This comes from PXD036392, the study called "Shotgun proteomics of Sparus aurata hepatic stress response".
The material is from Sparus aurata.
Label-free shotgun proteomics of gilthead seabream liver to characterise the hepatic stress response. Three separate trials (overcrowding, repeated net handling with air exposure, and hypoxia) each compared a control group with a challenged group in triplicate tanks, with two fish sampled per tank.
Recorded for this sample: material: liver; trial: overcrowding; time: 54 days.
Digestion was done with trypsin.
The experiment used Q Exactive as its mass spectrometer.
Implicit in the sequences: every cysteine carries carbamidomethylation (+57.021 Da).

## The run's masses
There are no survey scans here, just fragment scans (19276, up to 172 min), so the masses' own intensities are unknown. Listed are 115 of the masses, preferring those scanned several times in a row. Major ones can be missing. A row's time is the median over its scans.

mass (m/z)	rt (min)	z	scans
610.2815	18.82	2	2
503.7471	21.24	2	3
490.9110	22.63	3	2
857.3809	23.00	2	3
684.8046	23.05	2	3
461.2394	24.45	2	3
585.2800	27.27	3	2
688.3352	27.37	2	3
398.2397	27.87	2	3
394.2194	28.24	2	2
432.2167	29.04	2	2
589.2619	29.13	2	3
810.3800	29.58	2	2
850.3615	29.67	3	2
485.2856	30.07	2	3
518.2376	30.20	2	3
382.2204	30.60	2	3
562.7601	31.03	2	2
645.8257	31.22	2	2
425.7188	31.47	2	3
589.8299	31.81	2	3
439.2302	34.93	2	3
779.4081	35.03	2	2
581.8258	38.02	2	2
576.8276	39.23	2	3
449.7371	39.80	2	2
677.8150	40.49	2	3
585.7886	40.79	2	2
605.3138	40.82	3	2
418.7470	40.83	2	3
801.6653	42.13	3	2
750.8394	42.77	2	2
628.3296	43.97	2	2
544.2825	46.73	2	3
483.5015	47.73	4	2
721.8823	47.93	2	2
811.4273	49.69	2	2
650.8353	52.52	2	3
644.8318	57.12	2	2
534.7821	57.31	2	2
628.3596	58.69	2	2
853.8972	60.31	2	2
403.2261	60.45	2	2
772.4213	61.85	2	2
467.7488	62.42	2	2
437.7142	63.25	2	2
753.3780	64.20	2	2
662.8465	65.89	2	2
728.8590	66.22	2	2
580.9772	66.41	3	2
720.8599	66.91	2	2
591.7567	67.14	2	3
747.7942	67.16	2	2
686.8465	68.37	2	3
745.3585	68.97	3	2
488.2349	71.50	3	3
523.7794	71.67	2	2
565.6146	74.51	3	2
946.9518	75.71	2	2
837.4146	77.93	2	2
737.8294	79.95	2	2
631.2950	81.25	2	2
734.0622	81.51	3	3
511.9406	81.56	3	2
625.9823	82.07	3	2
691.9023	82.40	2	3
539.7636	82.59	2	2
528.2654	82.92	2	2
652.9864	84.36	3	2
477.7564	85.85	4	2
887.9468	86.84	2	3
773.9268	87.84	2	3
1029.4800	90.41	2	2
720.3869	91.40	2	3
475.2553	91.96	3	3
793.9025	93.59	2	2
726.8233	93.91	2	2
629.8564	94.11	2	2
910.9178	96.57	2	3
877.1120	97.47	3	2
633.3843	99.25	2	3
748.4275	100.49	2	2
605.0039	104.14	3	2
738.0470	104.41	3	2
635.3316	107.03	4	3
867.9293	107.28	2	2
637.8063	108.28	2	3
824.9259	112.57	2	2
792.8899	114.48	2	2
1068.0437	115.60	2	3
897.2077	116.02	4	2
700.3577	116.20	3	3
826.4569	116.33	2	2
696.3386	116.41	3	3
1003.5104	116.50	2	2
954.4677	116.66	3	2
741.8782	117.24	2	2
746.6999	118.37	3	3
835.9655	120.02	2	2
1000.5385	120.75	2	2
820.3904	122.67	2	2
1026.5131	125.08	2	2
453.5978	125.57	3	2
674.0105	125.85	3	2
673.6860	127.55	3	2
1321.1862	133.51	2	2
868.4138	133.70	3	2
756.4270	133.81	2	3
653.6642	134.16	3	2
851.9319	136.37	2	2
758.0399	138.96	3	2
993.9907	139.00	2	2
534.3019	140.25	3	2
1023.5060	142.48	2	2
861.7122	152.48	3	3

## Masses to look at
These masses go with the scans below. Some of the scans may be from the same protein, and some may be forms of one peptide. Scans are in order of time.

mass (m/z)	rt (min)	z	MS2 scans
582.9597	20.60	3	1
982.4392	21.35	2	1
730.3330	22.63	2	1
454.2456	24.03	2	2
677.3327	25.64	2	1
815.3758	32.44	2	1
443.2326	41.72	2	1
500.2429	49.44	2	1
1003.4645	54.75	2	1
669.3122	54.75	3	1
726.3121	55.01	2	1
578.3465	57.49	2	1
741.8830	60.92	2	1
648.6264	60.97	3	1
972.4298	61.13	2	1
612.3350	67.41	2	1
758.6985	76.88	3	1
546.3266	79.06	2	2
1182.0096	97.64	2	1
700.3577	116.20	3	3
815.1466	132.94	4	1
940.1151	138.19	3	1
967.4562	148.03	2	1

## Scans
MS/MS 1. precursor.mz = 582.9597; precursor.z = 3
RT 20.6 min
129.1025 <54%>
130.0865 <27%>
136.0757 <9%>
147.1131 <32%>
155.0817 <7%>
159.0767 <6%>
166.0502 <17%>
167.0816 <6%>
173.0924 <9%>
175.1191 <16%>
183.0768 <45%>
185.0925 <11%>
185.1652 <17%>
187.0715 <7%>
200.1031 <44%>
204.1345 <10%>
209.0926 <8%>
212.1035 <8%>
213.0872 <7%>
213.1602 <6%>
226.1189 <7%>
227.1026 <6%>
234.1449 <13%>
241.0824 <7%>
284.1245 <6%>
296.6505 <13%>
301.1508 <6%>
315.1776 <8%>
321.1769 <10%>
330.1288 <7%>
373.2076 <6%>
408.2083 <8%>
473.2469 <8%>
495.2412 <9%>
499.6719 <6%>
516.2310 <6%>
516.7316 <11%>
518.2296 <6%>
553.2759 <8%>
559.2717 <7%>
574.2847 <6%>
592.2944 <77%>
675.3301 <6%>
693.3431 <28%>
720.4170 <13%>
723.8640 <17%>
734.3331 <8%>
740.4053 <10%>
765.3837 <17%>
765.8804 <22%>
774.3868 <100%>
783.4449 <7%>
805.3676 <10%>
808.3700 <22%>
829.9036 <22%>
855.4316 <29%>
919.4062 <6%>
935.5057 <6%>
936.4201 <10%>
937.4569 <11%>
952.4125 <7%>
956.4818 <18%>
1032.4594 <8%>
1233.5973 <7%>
Interpretation: AQTGRPSLQDTPSSSSK
Posterior probability: 99%
Peak assignments: y1 = 147.1131 | y2 = 234.1449 | y3 = 321.1769 | y4 = 408.2083 | y5 = 495.2412 | y6 = 592.2944 | y6^2 = 296.6505 | y7 = 693.3431 | y8 = 808.3700 | y9 = 936.4201 | y12 = 1233.5973 | y14^2 = 723.8640 | y15^2 = 774.3868 | b2 = 200.1031 | b3 = 301.1508 | y1-H2O = 129.1025 | y1-NH3 = 130.0865 | y6-H2O = 574.2847 | y7-H2O = 675.3301 | y9-NH3 = 919.4062 | y15-H2O^2 = 765.3837 | y15-NH3^2 = 765.8804 | y16-NH3^2 = 829.9036 | b2-NH3 = 183.0768 | b3-NH3 = 284.1245 | int TG = 159.0767 | int PS-H2O = 167.0816 | int PS = 185.0925 | int TGR = 315.1776

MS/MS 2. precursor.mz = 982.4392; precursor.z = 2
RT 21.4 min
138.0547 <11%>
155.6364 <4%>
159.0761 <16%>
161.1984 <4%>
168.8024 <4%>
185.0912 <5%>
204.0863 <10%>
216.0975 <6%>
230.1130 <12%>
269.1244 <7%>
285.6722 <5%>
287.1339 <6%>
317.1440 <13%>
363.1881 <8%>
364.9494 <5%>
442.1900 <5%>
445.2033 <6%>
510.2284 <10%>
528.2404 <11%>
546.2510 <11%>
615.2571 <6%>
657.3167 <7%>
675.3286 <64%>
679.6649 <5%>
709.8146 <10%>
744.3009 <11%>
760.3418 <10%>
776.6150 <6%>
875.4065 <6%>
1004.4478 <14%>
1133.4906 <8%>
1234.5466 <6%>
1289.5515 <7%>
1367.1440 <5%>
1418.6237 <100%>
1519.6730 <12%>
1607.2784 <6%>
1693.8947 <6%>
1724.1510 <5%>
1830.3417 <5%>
Interpretation: SAASQTPSTEEAEPSQSEK
Posterior probability: 99%
Peak assignments: y3 = 363.1881 | y6 = 675.3286 | y8 = 875.4065 | y9 = 1004.4478 | y10 = 1133.4906 | y11 = 1234.5466 | y13 = 1418.6237 | y13^2 = 709.8146 | y14 = 1519.6730 | y14^2 = 760.3418 | b2 = 159.0761 | b3 = 230.1130 | b4 = 317.1440 | b5 = 445.2033 | b6 = 546.2510 | b13 = 1289.5515 | y6-H2O = 657.3167 | b6-H2O = 528.2404 | int PS = 185.0912 | int SQ = 216.0975 | int ASQ-H2O = 269.1244 | int ASQ = 287.1339 | int EPSQ = 442.1900 | int PSTEEA = 615.2571

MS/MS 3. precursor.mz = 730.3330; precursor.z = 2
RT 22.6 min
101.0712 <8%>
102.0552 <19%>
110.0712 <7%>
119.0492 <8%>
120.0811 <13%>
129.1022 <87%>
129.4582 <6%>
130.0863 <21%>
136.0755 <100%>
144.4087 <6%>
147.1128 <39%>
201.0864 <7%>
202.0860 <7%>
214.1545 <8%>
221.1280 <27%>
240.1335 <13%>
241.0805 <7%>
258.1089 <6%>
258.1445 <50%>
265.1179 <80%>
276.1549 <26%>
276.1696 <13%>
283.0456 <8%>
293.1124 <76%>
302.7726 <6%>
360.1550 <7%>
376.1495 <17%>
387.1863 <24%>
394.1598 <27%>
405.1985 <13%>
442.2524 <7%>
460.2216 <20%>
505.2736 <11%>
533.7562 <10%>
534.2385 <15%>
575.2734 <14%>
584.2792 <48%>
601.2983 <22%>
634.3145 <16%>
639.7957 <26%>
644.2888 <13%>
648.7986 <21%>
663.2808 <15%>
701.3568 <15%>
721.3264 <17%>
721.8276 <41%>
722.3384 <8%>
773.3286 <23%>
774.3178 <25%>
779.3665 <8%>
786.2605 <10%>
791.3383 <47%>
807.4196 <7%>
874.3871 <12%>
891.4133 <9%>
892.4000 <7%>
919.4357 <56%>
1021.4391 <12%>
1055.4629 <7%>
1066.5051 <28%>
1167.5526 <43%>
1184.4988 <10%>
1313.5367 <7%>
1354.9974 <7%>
Interpretation: YETFKQEEEEK
Posterior probability: 99%
Peak assignments: y1 = 147.1128 | y2 = 276.1549 | y3 = 405.1985 | y4 = 534.2385 | y5 = 663.2808 | y6 = 791.3383 | y7 = 919.4357 | y7^2 = 460.2216 | y8 = 1066.5051 | y8^2 = 533.7562 | y9 = 1167.5526 | y9^2 = 584.2792 | y10^2 = 648.7986 | b2 = 293.1124 | b3 = 394.1598 | b8 = 1055.4629 | b9 = 1184.4988 | b10 = 1313.5367 | y1-H2O = 129.1022 | y1-NH3 = 130.0863 | y2-H2O = 258.1445 | y3-H2O = 387.1863 | y6-H2O = 773.3286 | y6-NH3 = 774.3178 | y9-H2O^2 = 575.2734 | y10-H2O^2 = 639.7957 | b3-H2O = 376.1495 | b6-H2O = 779.3665 | a2 = 265.1179 | parent-H2O^2 = 721.3264 | parent-NH3^2 = 721.8276 | int QE = 258.1089 | int FK = 276.1696 | int TFKQ = 505.2736 | imm. Q = 101.0712 | imm. E = 102.0552 | imm. F = 120.0811 | imm. Y = 136.0755

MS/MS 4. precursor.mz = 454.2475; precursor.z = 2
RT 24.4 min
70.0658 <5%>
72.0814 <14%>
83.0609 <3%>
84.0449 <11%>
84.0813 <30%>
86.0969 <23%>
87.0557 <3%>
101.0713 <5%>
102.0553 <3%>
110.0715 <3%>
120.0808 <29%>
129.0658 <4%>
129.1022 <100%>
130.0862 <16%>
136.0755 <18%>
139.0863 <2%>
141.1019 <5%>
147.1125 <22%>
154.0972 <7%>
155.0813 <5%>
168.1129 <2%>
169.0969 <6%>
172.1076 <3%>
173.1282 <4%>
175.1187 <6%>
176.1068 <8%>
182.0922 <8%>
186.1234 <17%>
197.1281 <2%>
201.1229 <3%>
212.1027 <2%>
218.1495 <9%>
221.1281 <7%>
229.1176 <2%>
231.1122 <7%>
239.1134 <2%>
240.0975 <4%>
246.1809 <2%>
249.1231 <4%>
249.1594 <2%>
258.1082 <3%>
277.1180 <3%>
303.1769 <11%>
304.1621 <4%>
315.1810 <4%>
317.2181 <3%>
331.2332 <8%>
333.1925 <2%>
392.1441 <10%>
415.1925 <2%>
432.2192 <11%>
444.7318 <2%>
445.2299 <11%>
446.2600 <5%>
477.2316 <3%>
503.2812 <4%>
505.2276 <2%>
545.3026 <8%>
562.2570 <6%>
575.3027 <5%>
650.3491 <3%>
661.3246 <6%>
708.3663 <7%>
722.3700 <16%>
Interpretation: GKFEDLAK
Posterior probability: 99%
Peak assignments: y1 = 147.1125 | y2 = 218.1495 | y3 = 331.2332 | y4 = 446.2600 | y5 = 575.3027 | y6 = 722.3700 | b2 = 186.1234 | b3 = 333.1925 | y1-H2O = 129.1022 | y1-NH3 = 130.0862 | y2-NH3 = 201.1229 | b2-H2O = 168.1129 | b2-NH3 = 169.0969 | b3-H2O = 315.1810 | int FED = 392.1441 | int FEDL = 505.2276 | imm. E-H2O = 84.0449 | imm. K-NH3 = 84.0813 | imm. L/I = 86.0969 | imm. E = 102.0553 | imm. F = 120.0808

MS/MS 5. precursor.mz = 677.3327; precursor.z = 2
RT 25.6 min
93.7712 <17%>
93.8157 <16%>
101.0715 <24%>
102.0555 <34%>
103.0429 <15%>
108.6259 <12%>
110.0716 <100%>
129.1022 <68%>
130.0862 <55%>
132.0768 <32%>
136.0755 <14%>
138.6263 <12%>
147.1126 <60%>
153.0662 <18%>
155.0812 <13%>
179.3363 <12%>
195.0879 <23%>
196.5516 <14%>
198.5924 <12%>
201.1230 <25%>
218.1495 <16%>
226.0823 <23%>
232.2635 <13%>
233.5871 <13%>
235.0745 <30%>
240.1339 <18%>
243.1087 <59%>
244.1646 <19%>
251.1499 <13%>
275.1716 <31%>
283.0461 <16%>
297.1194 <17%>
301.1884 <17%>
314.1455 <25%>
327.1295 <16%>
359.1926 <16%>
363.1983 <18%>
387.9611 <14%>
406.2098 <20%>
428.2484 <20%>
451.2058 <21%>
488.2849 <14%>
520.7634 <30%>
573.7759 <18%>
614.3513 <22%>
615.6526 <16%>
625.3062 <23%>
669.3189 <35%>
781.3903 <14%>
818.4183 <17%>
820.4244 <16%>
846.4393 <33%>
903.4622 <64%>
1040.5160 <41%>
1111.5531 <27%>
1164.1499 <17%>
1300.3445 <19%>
Interpretation: NQAHGPLTEMGAK
Posterior probability: 99%
Peak assignments: y1 = 147.1126 | y2 = 218.1495 | y3 = 275.1716 | y4 = 406.2098 | y8 = 846.4393 | y9 = 903.4622 | y10 = 1040.5160 | y10^2 = 520.7634 | y11 = 1111.5531 | b2 = 243.1087 | b3 = 314.1455 | b4 = 451.2058 | y1-H2O = 129.1022 | y1-NH3 = 130.0862 | y2-NH3 = 201.1230 | b2-NH3 = 226.0823 | b3-NH3 = 297.1194 | int GP = 155.0812 | int HG = 195.0879 | imm. Q = 101.0715 | imm. E = 102.0555 | imm. H = 110.0716

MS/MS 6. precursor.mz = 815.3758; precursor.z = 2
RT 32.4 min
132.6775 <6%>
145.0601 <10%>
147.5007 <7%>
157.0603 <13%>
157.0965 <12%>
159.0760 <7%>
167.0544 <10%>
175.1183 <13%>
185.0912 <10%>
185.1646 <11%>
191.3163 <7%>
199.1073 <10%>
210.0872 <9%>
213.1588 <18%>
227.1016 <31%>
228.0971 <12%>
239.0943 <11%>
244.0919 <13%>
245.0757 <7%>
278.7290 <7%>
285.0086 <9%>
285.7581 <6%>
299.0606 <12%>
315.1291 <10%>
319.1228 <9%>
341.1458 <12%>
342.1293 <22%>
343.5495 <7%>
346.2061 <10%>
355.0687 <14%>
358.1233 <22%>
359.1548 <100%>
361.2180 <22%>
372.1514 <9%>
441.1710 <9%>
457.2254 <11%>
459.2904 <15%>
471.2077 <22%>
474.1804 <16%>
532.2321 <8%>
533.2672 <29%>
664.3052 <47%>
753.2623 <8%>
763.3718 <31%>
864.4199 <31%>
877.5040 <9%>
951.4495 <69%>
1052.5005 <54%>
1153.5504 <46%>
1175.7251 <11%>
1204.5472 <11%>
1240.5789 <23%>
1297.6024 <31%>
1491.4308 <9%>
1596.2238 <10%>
Interpretation: ASSSGSTTSTVMGDSVR
Posterior probability: 99%
Peak assignments: y1 = 175.1183 | y3 = 361.2180 | y5 = 533.2672 | y6 = 664.3052 | y7 = 763.3718 | y8 = 864.4199 | y9 = 951.4495 | y10 = 1052.5005 | y11 = 1153.5504 | y12 = 1240.5789 | y13 = 1297.6024 | b2 = 159.0760 | b3-H2O = 228.0971 | b4-H2O = 315.1291 | b5-H2O = 372.1514 | int SG = 145.0601 | int SSSG = 319.1228 | int GDSV = 359.1548

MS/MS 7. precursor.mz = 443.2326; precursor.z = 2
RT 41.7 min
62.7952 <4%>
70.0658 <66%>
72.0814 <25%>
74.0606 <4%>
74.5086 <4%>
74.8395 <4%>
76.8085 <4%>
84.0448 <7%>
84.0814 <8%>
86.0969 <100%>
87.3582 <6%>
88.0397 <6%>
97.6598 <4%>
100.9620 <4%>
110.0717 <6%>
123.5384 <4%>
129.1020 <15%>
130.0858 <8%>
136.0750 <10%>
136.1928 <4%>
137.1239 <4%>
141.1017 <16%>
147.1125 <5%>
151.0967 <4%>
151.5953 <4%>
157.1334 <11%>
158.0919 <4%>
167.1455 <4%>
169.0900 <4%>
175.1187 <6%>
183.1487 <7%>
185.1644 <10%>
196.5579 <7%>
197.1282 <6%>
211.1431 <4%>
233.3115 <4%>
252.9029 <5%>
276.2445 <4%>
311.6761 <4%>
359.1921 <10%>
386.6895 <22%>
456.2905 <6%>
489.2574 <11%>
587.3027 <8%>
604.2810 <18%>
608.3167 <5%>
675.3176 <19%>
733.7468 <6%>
Interpretation: LPADQWR
Posterior probability: 98%
Peak assignments: y1 = 175.1187 | y3 = 489.2574 | y4 = 604.2810 | y5 = 675.3176 | y6^2 = 386.6895 | b2 = 211.1431 | y1-NH3 = 158.0919 | a2 = 183.1487 | imm. P = 70.0658 | imm. Q-NH3 = 84.0448 | imm. L/I = 86.0969 | imm. D = 88.0397

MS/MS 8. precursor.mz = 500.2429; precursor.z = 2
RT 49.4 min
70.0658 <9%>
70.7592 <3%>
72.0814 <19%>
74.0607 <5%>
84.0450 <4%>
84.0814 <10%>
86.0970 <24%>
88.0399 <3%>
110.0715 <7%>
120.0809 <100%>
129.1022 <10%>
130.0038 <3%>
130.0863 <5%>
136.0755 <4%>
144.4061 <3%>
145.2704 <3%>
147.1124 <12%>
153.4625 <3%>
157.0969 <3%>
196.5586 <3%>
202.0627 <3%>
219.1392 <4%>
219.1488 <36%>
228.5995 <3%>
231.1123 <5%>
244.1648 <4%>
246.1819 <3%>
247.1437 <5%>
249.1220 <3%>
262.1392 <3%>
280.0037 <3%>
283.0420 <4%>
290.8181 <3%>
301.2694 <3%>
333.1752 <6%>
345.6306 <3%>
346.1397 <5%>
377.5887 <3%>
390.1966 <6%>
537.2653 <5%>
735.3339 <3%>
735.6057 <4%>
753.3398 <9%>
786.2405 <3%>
Interpretation: FVDTFGADK
Posterior probability: 99%
Peak assignments: y1 = 147.1124 | y2 = 262.1392 | y3 = 333.1752 | y4 = 390.1966 | y5 = 537.2653 | y7 = 753.3398 | b2 = 247.1437 | y1-H2O = 129.1022 | y1-NH3 = 130.0863 | y7-H2O = 735.3339 | a2 = 219.1488 | int TF-H2O = 231.1123 | int TF = 249.1220 | imm. V = 72.0814 | imm. T = 74.0607 | imm. K-NH3 = 84.0814 | imm. D = 88.0399 | imm. F = 120.0809

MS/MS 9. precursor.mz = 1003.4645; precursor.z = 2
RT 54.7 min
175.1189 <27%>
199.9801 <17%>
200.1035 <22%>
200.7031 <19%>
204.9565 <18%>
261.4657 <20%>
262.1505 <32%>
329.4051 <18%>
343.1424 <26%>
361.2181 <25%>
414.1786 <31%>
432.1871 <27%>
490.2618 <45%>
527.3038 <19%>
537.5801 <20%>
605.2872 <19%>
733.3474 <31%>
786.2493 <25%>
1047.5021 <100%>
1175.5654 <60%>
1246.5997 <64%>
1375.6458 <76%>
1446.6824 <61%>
Interpretation: AASMAQAEAQSQVQDEVSR
Posterior probability: 99%
Peak assignments: y1 = 175.1189 | y2 = 262.1505 | y3 = 361.2181 | y4 = 490.2618 | y5 = 605.2872 | y6 = 733.3474 | y9 = 1047.5021 | y10 = 1175.5654 | y11 = 1246.5997 | y12 = 1375.6458 | y13 = 1446.6824 | b5 = 432.1871 | b4-H2O = 343.1424 | b5-H2O = 414.1786 | int AQ = 200.1035

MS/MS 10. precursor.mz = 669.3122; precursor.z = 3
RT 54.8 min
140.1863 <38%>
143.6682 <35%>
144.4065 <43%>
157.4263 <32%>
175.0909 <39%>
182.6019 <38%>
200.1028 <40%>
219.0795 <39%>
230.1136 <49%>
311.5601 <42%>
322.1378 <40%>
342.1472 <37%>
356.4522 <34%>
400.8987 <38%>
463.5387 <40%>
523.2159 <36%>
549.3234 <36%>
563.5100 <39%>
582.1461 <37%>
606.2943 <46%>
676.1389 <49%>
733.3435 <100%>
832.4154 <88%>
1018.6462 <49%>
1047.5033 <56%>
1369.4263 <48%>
Interpretation: AASMAQAEAQSQVQDEVSR
Posterior probability: 60%
Peak assignments: y6 = 733.3435 | y7 = 832.4154 | y9 = 1047.5033 | b3 = 230.1136

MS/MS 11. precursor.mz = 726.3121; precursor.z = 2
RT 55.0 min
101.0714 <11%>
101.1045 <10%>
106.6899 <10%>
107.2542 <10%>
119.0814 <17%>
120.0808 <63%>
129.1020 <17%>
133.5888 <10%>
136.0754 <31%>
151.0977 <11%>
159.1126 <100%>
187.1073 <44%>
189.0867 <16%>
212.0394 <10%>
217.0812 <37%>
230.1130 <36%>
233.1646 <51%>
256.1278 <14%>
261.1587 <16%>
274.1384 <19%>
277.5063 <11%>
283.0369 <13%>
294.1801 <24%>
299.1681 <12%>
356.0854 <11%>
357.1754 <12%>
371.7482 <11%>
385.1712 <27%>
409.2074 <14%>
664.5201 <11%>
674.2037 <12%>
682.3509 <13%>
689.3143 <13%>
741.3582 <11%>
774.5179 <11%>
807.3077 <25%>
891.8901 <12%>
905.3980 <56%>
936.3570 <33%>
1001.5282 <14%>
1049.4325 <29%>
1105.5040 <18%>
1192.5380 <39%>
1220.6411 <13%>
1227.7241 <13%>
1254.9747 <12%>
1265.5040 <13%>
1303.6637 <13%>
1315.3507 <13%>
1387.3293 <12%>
Interpretation: SVSEIEEN[-17.0265]GDDFK
Posterior probability: 70%
Peak assignments: y2 = 294.1801 | y3 = 409.2074 | y7 = 807.3077 | y8 = 936.3570 | y9 = 1049.4325 | y11 = 1265.5040 | b2 = 187.1073 | b3 = 274.1384 | y1-H2O = 129.1020 | b3-H2O = 256.1278 | b4-H2O = 385.1712 | a2 = 159.1126 | imm. F = 120.0808

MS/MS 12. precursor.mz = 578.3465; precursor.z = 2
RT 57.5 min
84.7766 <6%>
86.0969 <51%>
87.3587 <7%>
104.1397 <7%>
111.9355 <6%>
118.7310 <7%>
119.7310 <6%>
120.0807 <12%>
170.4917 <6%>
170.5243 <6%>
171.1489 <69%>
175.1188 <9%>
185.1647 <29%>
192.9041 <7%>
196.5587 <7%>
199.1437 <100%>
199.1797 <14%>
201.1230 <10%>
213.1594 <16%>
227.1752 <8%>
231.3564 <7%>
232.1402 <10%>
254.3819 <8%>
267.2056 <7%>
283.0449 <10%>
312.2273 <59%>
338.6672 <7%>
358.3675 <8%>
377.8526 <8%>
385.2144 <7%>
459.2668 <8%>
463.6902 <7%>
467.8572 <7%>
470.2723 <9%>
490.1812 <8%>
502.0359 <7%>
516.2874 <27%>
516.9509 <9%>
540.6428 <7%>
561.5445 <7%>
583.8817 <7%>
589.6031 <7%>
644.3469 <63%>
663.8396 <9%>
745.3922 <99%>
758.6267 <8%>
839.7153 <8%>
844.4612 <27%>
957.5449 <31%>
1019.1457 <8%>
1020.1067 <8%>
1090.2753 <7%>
Interpretation: VVLVTGAGGGIGR
Posterior probability: 99%
Peak assignments: y1 = 175.1188 | y2 = 232.1402 | y5 = 459.2668 | y6 = 516.2874 | y8 = 644.3469 | y9 = 745.3922 | y10 = 844.4612 | y11 = 957.5449 | b2 = 199.1437 | b3 = 312.2273 | y4-NH3 = 385.2144 | y11-H2O^2 = 470.2723 | a2 = 171.1489 | int VL-CO = 185.1647 | int VT = 201.1230 | int VL = 213.1594 | imm. L/I = 86.0969

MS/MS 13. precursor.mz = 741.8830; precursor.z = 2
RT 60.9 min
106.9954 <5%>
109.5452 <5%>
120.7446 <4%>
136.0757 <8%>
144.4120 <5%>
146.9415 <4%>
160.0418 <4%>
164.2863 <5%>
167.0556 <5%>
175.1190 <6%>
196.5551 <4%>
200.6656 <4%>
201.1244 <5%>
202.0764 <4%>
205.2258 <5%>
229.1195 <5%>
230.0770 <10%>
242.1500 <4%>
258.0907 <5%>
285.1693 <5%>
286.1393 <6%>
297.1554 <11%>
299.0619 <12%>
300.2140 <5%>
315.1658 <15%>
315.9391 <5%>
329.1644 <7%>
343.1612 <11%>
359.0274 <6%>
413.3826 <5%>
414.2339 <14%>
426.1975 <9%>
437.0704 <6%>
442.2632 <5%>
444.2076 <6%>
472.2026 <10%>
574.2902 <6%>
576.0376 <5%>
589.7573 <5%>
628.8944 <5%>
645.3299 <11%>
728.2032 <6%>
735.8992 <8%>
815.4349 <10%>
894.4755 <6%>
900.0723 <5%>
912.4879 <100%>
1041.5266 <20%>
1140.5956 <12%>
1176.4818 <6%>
Interpretation: GDGLVEPGLASGPSAR
Posterior probability: 99%
Peak assignments: y1 = 175.1190 | y6 = 574.2902 | y7 = 645.3299 | y9 = 815.4349 | y10 = 912.4879 | y11 = 1041.5266 | y12 = 1140.5956 | b3 = 230.0770 | b4 = 343.1612 | y10-H2O = 894.4755 | a4 = 315.1658 | int VE-CO = 201.1244 | int VE = 229.1195 | int GLA = 242.1500 | int DGL = 286.1393

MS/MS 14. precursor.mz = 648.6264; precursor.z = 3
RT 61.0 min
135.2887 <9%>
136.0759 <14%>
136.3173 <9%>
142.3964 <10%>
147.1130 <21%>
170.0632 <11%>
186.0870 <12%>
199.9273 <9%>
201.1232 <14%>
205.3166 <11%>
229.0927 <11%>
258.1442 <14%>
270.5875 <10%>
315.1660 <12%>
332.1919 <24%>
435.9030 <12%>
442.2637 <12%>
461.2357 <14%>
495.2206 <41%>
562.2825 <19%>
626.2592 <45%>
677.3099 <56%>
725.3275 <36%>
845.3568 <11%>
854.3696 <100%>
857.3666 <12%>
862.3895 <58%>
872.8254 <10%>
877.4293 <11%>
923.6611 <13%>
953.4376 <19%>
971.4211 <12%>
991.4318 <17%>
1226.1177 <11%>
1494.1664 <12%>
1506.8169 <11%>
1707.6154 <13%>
Interpretation: DELHMVEVEGQDTEGQK
Posterior probability: 99%
Peak assignments: y1 = 147.1130 | y3 = 332.1919 | y4 = 461.2357 | y5 = 562.2825 | y6 = 677.3099 | y8 = 862.3895 | y9 = 991.4318 | b4 = 495.2206 | b5 = 626.2592 | b6 = 725.3275 | b7 = 854.3696 | b8 = 953.4376 | y2-NH3 = 258.1442 | y3-NH3 = 315.1660 | y8-NH3 = 845.3568 | int GQ = 186.0870

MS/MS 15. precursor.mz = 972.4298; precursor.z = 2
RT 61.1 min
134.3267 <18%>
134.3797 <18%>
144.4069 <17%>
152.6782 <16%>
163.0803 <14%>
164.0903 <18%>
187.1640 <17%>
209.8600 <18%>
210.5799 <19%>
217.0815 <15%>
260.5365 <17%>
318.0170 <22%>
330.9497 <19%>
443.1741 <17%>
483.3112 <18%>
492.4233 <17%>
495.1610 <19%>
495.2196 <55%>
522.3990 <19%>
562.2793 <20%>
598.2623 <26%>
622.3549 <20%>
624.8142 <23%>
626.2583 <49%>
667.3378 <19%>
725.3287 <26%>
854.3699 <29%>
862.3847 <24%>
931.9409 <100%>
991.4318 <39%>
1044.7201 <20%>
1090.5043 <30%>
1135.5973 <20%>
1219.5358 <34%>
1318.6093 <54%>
Same neutral mass as scan 14, at another charge and at about the same time. Shared peaks include that scan's b4, b5, b6, b7, y5, y8 and y9.
Interpretation: DELHMVEVEGQDTEGQK
Posterior probability: 90%
Peak assignments: y5 = 562.2793 | y8 = 862.3847 | y9 = 991.4318 | y10 = 1090.5043 | y11 = 1219.5358 | y12 = 1318.6093 | b4 = 495.2196 | b5 = 626.2583 | b6 = 725.3287 | b7 = 854.3699 | a2 = 217.0815 | a5 = 598.2623

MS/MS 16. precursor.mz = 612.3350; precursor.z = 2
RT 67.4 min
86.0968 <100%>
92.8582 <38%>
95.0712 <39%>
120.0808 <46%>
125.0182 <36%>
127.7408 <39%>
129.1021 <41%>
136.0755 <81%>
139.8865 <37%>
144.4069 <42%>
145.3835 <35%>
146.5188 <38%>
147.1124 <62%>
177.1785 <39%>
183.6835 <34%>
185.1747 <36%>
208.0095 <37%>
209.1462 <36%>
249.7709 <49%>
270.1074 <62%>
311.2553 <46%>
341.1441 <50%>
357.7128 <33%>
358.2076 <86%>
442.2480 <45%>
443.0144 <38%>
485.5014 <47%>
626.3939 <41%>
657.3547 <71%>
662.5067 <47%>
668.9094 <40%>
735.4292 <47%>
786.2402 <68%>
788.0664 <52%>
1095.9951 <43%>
Interpretation: no reliable match

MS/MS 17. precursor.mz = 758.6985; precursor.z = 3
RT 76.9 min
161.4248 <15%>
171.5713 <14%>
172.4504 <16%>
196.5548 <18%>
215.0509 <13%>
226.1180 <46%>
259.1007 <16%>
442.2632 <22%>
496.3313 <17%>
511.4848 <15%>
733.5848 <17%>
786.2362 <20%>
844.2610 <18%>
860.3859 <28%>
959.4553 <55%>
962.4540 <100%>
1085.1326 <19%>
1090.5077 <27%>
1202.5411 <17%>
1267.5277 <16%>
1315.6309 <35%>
Interpretation: HTGFSSSVGVPQQPDEAEFVR
Posterior probability: 60%
Peak assignments: y8 = 962.4540 | y9 = 1090.5077 | y11 = 1315.6309 | b9 = 860.3859 | b10 = 959.4553 | int PQ = 226.1180

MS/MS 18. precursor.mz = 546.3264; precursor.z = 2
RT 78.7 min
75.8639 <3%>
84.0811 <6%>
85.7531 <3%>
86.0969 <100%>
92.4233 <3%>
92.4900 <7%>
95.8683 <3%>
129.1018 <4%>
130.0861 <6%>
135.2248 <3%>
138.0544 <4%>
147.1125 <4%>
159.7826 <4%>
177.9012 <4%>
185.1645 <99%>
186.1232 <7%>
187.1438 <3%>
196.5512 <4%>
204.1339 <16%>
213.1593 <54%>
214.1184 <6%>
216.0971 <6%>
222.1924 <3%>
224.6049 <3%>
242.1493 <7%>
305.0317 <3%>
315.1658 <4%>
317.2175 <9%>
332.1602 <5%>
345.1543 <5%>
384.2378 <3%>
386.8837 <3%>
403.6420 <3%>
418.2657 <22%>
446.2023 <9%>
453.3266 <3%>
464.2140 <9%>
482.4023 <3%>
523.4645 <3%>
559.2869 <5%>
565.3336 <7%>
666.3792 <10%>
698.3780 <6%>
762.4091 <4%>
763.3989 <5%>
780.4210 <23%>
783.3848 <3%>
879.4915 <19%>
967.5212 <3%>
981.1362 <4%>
Interpretation: VLVNTFTIGK
Posterior probability: 99%
Peak assignments: y1 = 147.1125 | y2 = 204.1339 | y3 = 317.2175 | y4 = 418.2657 | y5 = 565.3336 | y6 = 666.3792 | y7 = 780.4210 | y8 = 879.4915 | b2 = 213.1593 | y1-H2O = 129.1018 | y1-NH3 = 130.0861 | y2-H2O = 186.1232 | y7-H2O = 762.4091 | y7-NH3 = 763.3989 | a2 = 185.1645 | int VN = 214.1184 | int NT = 216.0971 | int VNT = 315.1658 | int NTFT = 464.2140 | imm. K-NH3 = 84.0811 | imm. L/I = 86.0969

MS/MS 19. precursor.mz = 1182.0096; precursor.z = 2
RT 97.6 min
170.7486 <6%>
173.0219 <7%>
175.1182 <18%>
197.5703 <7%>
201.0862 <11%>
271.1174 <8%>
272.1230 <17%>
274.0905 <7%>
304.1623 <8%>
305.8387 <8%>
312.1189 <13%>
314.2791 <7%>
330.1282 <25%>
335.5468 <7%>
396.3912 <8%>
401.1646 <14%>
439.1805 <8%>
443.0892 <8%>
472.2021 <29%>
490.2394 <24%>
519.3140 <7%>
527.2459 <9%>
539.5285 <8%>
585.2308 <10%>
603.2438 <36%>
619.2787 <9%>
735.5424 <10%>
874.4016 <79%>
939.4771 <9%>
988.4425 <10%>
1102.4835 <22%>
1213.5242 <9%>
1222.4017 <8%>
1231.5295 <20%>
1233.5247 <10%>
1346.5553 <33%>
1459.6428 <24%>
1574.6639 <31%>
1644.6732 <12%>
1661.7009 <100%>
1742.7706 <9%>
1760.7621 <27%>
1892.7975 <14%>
Interpretation: AAEEAMVSDLDENNPGTEWER
Posterior probability: 99%
Peak assignments: y1 = 175.1182 | y2 = 304.1623 | y3 = 490.2394 | y4 = 619.2787 | y7 = 874.4016 | y8 = 988.4425 | y9 = 1102.4835 | y10 = 1231.5295 | y11 = 1346.5553 | y12 = 1459.6428 | y13 = 1574.6639 | y14 = 1661.7009 | y15 = 1760.7621 | b3 = 272.1230 | b4 = 401.1646 | b5 = 472.2021 | b6 = 603.2438 | y10-H2O = 1213.5242 | y14-NH3 = 1644.6732 | b6-H2O = 585.2308 | int AE = 201.0862 | int AEE-H2O = 312.1189 | int AEE = 330.1282

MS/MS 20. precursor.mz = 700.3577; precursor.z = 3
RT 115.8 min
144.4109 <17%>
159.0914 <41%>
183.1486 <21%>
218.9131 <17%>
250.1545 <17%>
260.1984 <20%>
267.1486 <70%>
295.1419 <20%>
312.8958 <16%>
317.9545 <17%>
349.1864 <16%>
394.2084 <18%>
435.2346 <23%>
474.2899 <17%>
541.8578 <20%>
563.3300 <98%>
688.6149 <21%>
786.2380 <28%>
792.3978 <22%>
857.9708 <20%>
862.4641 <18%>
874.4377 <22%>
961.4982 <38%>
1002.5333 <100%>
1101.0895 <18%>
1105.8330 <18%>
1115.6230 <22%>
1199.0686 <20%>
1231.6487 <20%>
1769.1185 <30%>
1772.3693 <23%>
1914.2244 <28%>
Interpretation: FFGPGTVYDLPLNDPYRK
Posterior probability: 90%
Peak assignments: y4 = 563.3300 | y6 = 792.3978 | y8 = 1002.5333 | y9 = 1115.6230 | y15^2 = 874.4377 | b2 = 295.1419 | a2 = 267.1486

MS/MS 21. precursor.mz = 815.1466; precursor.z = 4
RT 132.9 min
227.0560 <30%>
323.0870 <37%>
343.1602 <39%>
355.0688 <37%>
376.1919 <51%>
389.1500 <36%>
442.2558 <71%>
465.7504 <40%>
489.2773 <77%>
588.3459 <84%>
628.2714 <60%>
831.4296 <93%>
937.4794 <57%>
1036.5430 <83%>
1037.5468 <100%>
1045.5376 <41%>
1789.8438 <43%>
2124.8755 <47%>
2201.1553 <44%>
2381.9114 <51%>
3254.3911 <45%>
Interpretation: LDDHFPLVVWQTGSGTQSNMNVNEVISNR
Posterior probability: 90%
Peak assignments: y3 = 376.1919 | y4 = 489.2773 | y5 = 588.3459 | y7 = 831.4296 | y8^2 = 465.7504 | b5 = 628.2714 | b8 = 937.4794 | b9 = 1036.5430 | int VNE = 343.1602 | b9 M+1 = 1037.5468

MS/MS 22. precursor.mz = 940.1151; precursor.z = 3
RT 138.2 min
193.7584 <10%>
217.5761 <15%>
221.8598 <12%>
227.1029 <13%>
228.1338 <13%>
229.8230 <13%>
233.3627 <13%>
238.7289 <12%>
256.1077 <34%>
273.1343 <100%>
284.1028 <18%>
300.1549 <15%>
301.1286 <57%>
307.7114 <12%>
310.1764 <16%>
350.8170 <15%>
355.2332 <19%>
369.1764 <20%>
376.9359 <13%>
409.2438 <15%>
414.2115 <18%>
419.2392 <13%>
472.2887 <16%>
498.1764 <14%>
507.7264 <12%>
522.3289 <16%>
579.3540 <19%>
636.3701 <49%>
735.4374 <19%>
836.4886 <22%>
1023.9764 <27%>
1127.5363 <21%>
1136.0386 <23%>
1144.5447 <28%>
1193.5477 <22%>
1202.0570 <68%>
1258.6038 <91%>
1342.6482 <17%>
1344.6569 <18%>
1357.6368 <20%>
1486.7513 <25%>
Interpretation: GIESVTEM[+15.9949]VDANTICNTMTVGGIVYK
Posterior probability: 85%
Peak assignments: y2 = 310.1764 | y3 = 409.2438 | y4 = 522.3289 | y5 = 579.3540 | y6 = 636.3701 | y7 = 735.4374 | y8 = 836.4886 | y12 = 1342.6482 | b3 = 300.1549 | b4-H2O = 369.1764 | int GGI = 228.1338

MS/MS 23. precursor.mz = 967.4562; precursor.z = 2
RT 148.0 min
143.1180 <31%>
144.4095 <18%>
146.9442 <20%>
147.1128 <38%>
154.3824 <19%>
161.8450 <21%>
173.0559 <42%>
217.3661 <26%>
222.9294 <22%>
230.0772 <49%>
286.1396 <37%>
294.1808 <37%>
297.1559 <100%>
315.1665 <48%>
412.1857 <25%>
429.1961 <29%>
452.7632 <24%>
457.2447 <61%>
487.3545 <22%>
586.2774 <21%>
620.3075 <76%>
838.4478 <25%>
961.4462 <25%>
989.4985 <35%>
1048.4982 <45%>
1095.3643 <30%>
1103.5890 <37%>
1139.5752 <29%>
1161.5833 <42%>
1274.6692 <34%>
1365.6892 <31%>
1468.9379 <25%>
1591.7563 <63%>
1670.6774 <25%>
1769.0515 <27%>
Interpretation: GDGIDSDIIDEAIYYFK
Posterior probability: 99%
Peak assignments: y1 = 147.1128 | y2 = 294.1808 | y3 = 457.2447 | y4 = 620.3075 | y8 = 1048.4982 | y9 = 1161.5833 | y10 = 1274.6692 | y13 = 1591.7563 | b2 = 173.0559 | b3 = 230.0772 | int DGI = 286.1396 | int IDEA = 429.1961

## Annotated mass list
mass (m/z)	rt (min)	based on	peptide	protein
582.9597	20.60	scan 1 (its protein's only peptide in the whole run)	AQTGRPSLQDTPSSSSK	PDXDC1 (rests on one peptide)
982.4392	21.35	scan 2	SAASQTPSTEEAEPSQSEK	ATAD3A
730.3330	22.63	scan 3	YETFKQEEEEK	UCHL3
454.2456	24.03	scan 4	GKFEDLAK	High mobility group-T protein-like (A0A671YGC2)
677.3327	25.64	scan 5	NQAHGPLTEMGAK	si:dkey-91i10.3
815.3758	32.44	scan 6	ASSSGSTTSTVMGDSVR	si:dkey-91i10.3
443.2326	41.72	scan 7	LPADQWR	Ig-like domain-containing protein (A0A671TI55)
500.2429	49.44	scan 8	FVDTFGADK	HADHA
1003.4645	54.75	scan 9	AASMAQAEAQSQVQDEVSR	chchd3a
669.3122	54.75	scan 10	AASMAQAEAQSQVQDEVSR (uncertain)	chchd3a, if the peptide is right
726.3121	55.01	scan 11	SVSEIEEN[-17.0265]GDDFK (uncertain)	FABP1, if the peptide is right
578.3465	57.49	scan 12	VVLVTGAGGGIGR	HSD17B4
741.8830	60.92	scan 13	GDGLVEPGLASGPSAR	EHHADH
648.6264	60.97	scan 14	DELHMVEVEGQDTEGQK	npm1a
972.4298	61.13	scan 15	DELHMVEVEGQDTEGQK	npm1a
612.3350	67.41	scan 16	unlabelled	-
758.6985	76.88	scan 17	HTGFSSSVGVPQQPDEAEFVR (uncertain)	CRK, if the peptide is right
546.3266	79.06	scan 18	VLVNTFTIGK	FABP1
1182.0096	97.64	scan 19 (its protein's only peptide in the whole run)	AAEEAMVSDLDENNPGTEWER	CLTA (rests on one peptide)
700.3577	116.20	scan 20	FFGPGTVYDLPLNDPYRK	Selenoprotein J (A0A671UJ02)
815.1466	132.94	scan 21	LDDHFPLVVWQTGSGTQSNMNVNEVISNR	Fumarate hydratase, mitochondrial (A0A671VNF3)
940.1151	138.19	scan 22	GIESVTEM[+15.9949]VDANTICNTMTVGGIVYK	FABP1
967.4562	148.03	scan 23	GDGIDSDIIDEAIYYFK	ARPC3

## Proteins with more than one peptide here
- Scans 5 and 6: 2 peptides of Cytochrome P450 family 27 subfamily A member 3 (si:dkey-91i10.3, A0A671XTZ6). These scans cover residues 36-52 and 140-152 of its 538 residues.
- Scans 18 and 22: 2 peptides of Fatty acid-binding protein, liver (FABP1, A0A671V0C2). These scans cover residues 137-146 and 175-200 of its 206 residues. Scan 11 may belong here too.